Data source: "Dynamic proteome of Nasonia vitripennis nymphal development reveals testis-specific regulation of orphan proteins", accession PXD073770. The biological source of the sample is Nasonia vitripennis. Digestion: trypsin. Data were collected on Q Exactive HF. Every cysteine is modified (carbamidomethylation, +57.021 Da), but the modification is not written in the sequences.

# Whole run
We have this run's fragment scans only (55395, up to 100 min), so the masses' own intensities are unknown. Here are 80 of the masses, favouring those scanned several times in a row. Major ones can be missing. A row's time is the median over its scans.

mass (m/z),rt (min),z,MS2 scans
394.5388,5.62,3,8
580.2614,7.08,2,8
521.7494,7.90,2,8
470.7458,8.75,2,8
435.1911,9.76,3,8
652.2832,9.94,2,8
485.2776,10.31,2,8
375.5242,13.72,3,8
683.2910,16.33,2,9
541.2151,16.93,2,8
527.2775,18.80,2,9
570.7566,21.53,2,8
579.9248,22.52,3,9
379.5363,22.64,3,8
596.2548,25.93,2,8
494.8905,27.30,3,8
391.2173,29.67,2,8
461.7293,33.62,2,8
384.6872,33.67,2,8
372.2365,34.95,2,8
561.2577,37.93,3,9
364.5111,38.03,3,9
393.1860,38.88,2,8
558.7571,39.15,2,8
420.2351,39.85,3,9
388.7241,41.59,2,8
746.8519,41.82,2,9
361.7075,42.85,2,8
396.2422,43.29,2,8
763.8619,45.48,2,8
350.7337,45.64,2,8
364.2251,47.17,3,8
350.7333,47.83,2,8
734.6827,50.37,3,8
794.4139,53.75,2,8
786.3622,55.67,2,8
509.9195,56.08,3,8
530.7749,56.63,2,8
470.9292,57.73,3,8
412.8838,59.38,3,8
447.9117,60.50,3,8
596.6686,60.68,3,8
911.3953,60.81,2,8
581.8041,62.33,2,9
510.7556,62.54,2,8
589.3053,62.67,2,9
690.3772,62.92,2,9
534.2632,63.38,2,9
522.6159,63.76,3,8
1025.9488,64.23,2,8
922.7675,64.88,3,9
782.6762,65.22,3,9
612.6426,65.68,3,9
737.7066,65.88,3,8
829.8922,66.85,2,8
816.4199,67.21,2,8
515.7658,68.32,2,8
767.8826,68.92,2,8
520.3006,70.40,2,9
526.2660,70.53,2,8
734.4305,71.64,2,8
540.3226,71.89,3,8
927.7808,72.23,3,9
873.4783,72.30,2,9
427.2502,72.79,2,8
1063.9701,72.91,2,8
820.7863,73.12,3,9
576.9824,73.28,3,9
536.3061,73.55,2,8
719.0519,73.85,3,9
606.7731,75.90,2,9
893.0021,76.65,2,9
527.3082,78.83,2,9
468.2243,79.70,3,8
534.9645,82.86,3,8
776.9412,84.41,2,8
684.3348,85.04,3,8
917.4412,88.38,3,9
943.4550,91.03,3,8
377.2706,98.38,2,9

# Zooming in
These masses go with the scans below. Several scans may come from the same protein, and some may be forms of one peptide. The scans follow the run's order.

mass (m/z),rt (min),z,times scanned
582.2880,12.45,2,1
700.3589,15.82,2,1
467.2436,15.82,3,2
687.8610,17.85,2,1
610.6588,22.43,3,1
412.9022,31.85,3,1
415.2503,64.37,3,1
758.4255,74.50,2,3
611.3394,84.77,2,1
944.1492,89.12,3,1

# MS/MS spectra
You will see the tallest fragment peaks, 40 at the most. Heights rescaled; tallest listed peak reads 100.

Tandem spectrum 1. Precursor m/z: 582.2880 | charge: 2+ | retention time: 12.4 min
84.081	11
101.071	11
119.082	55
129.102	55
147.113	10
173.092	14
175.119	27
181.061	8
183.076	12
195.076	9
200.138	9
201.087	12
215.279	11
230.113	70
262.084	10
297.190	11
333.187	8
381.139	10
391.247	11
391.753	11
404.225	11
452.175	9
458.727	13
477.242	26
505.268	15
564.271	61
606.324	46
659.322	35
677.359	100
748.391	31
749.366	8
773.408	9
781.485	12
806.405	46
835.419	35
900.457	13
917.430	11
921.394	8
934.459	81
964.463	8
Candidate: TQQELSSGSAR
How sure: high
Labelled peaks:
  175.12 y1
  333.19 y3
  477.24 y5
  564.27 y6
  677.36 y7
  806.41 y8
  934.46 y9
  230.11 b2
  917.43 y9-NH3
  458.73 y9-H2O^2+
  101.07 imm. Q

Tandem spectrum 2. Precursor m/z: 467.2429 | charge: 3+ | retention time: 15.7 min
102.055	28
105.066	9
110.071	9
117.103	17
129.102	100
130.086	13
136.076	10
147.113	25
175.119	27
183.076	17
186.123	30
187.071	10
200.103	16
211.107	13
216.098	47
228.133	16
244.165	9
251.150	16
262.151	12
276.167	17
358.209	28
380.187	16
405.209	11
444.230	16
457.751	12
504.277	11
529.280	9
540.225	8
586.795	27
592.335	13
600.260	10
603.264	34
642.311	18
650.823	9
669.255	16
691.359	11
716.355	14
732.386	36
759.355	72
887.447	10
Candidate: VQDAVKPCNVNR
How sure: high
Labelled peaks:
  175.12 y1
  759.36 y6
  887.45 y7
  444.23 y7^2+
  529.28 y9^2+
  586.80 y10^2+
  650.82 y11^2+
  228.13 b2
  642.31 y11-NH3^2+
  211.11 b2-NH3

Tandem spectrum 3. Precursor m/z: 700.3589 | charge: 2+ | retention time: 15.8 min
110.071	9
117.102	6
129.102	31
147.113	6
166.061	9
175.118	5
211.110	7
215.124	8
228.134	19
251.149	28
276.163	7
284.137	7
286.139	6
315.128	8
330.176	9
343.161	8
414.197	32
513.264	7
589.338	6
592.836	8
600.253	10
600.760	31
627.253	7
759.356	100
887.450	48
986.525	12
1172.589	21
The same neutral mass as scan 2, at another charge and at about the same time. The peaks in common include that scan's b2, y1, y6 and y7.
Candidate: VQDAVKPCNVNR
How sure: high
Labelled peaks:
  175.12 y1
  759.36 y6
  887.45 y7
  986.53 y8
  1172.59 y10
  228.13 b2
  343.16 b3
  414.20 b4
  513.26 b5
  211.11 b2-NH3
  286.14 int DAV
  315.13 int QDA

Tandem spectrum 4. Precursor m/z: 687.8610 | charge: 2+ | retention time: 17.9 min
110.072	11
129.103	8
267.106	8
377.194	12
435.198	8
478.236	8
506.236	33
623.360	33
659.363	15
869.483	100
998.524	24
Candidate: APAHEPTSAAVPAR
How sure: low
Labelled peaks:
  869.48 y9
  998.52 y10
  377.19 b4
  506.24 b5
  435.20 int PAHE
  110.07 imm. H

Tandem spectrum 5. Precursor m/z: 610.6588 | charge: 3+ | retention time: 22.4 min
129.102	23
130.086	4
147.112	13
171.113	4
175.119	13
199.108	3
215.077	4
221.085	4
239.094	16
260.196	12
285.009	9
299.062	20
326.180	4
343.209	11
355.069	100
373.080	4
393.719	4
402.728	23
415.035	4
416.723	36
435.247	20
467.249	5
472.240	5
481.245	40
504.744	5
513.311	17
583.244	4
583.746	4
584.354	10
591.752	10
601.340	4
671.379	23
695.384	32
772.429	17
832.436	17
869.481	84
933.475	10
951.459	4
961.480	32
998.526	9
Candidate: EAVRAPAHEPTSAAVPAR
How sure: high
Labelled peaks:
  175.12 y1
  343.21 y3
  513.31 y5
  584.35 y6
  671.38 y7
  772.43 y8
  869.48 y9
  435.25 y9^2+
  998.53 y10
  695.38 b7
  832.44 b8
  416.72 b8^2+
  961.48 b9
  481.25 b9^2+
  326.18 y3-NH3
  472.24 b9-H2O^2+
  171.11 int AV
  199.11 int PT

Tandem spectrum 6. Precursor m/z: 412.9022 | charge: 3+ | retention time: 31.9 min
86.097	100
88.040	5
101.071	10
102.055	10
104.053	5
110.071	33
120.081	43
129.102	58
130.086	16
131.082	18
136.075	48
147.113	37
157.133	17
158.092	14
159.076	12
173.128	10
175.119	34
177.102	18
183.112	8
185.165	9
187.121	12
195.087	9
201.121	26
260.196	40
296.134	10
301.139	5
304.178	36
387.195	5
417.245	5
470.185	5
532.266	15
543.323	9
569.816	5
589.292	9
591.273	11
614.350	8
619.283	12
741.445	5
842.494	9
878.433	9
Candidate: VTGHTGPVLDIK
How sure: fairly high
Labelled peaks:
  147.11 y1
  260.20 y2
  741.45 y7
  842.49 y8
  201.12 b2
  129.10 y1-H2O
  130.09 y1-NH3
  183.11 b2-H2O
  173.13 a2
  296.13 int TGH
  86.10 imm. L/I
  88.04 imm. D
  110.07 imm. H

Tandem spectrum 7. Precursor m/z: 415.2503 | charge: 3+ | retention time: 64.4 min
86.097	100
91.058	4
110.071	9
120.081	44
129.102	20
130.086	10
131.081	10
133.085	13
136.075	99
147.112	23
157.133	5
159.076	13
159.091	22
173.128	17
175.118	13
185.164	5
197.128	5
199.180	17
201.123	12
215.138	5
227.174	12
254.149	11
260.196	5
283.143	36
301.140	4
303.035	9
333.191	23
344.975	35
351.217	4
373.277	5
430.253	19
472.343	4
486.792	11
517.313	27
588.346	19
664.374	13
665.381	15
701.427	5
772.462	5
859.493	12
Candidate: ASLLSAIGDKLR
How sure: high
Labelled peaks:
  175.12 y1
  588.35 y5
  701.43 y6
  351.22 y6^2+
  772.46 y7
  859.49 y8
  430.25 y8^2+
  486.79 y9^2+
  159.08 b2
  254.15 b3-H2O
  131.08 a2
  86.10 imm. L/I

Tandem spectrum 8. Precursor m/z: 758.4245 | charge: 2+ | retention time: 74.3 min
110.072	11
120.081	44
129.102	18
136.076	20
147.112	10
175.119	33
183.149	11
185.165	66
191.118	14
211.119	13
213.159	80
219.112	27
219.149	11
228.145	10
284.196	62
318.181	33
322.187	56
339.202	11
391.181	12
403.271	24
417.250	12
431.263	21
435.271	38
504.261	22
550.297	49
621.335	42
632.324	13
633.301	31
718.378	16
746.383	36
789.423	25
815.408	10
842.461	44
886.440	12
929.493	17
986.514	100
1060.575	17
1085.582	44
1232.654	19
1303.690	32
Candidate: IVAFVGSPIQIDEK
How sure: high
Labelled peaks:
  147.11 y1
  391.18 y3
  504.26 y4
  632.32 y5
  842.46 y7
  929.49 y8
  986.51 y9
  1085.58 y10
  1232.65 y11
  1303.69 y12
  213.16 b2
  284.20 b3
  431.26 b4
  129.10 y1-H2O
  185.17 a2
  403.27 a4
  191.12 int AF-CO
  219.11 int AF
  318.18 int VAF
  339.20 int PIQ
  417.25 int VAFV
  120.08 imm. F

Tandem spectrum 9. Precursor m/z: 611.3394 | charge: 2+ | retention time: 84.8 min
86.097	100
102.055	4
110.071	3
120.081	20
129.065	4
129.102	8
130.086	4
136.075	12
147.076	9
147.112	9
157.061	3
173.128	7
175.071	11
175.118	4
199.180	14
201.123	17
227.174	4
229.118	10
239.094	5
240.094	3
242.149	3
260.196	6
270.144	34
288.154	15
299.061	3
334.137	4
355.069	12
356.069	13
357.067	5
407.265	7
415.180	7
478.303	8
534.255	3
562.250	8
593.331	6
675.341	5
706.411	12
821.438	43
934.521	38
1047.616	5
Candidate: SSIIDLDAFLK
How sure: high
Labelled peaks:
  147.11 y1
  260.20 y2
  407.27 y3
  478.30 y4
  593.33 y5
  706.41 y6
  821.44 y7
  934.52 y8
  175.07 b2
  288.15 b3
  129.10 y1-H2O
  130.09 y1-NH3
  157.06 b2-H2O
  270.14 b3-H2O
  147.08 a2
  173.13 int SI-CO
  199.18 int II-CO
  201.12 int SI
  227.17 int II
  229.12 int ID
  334.14 int DAF
  415.18 int DLDA
  86.10 imm. L/I
  120.08 imm. F

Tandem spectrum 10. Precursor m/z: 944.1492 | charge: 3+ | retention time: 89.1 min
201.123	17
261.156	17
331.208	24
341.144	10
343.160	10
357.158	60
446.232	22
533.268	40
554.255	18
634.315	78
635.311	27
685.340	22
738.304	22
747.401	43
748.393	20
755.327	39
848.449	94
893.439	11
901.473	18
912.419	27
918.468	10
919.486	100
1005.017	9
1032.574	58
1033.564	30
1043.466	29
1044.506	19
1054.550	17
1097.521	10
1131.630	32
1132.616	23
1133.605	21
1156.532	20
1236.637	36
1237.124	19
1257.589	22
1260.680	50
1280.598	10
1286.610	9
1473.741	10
Candidate: SNPENNVGLM(+15.99)TLANVEVLATLTSDVGR
How sure: fairly high
Labelled peaks:
  331.21 y3
  446.23 y4
  533.27 y5
  634.32 y6
  747.40 y7
  848.45 y8
  919.49 y9
  1032.57 y10
  1131.63 y11
  1260.68 y12
  755.33 b7
  1286.61 b12
  901.47 y9-H2O
  738.30 b7-NH3
  341.14 int NPE
  343.16 int NVE
  554.26 int PENNV

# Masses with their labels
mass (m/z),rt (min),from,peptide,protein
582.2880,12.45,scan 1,TQQELSSGSAR,Tumor susceptibility gene 101 protein (A0A7M7M2M7)
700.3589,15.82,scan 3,VQDAVKPCNVNR,MICOS complex subunit MIC19 (A0A7M7LUA7)
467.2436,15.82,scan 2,VQDAVKPCNVNR,MICOS complex subunit MIC19 (A0A7M7LUA7)
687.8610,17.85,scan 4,APAHEPTSAAVPAR (uncertain),"MICOS complex subunit MIC19 (A0A7M7LUA7), if the peptide is right"
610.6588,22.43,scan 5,EAVRAPAHEPTSAAVPAR,MICOS complex subunit MIC19 (A0A7M7LUA7)
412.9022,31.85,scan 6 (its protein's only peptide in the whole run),VTGHTGPVLDIK,Coronin (A0A7M7J065) (rests on one peptide)
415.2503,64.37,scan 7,ASLLSAIGDKLR,Tumor susceptibility gene 101 protein (A0A7M7M2M7)
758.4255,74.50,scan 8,IVAFVGSPIQIDEK,26S proteasome non-ATPase regulatory subunit 4 (A0A7M7G659)
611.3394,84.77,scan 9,SSIIDLDAFLK,Tumor susceptibility gene 101 protein (A0A7M7M2M7)
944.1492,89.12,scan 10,SNPENNVGLM(+15.99)TLANVEVLATLTSDVGR,26S proteasome non-ATPase regulatory subunit 4 (A0A7M7G659)

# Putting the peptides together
- Scans 1, 7 and 9: 3 peptides of Tumor susceptibility gene 101 protein (A0A7M7M2M7). These scans cover residues 251-262, 282-292 and 373-383 of its 410 residues.
- Scans 2, 3 and 5: 2 peptides of MICOS complex subunit MIC19 (100116843, A0A7M7LUA7). These scans cover residues 52-69 and 144-155 of its 194 residues. Scan 4 may belong here too.
- Scans 8 and 10: 2 peptides of 26S proteasome non-ATPase regulatory subunit 4 (100119629, A0A7M7G659). These scans cover residues 43-69 and 108-121 of its 383 residues.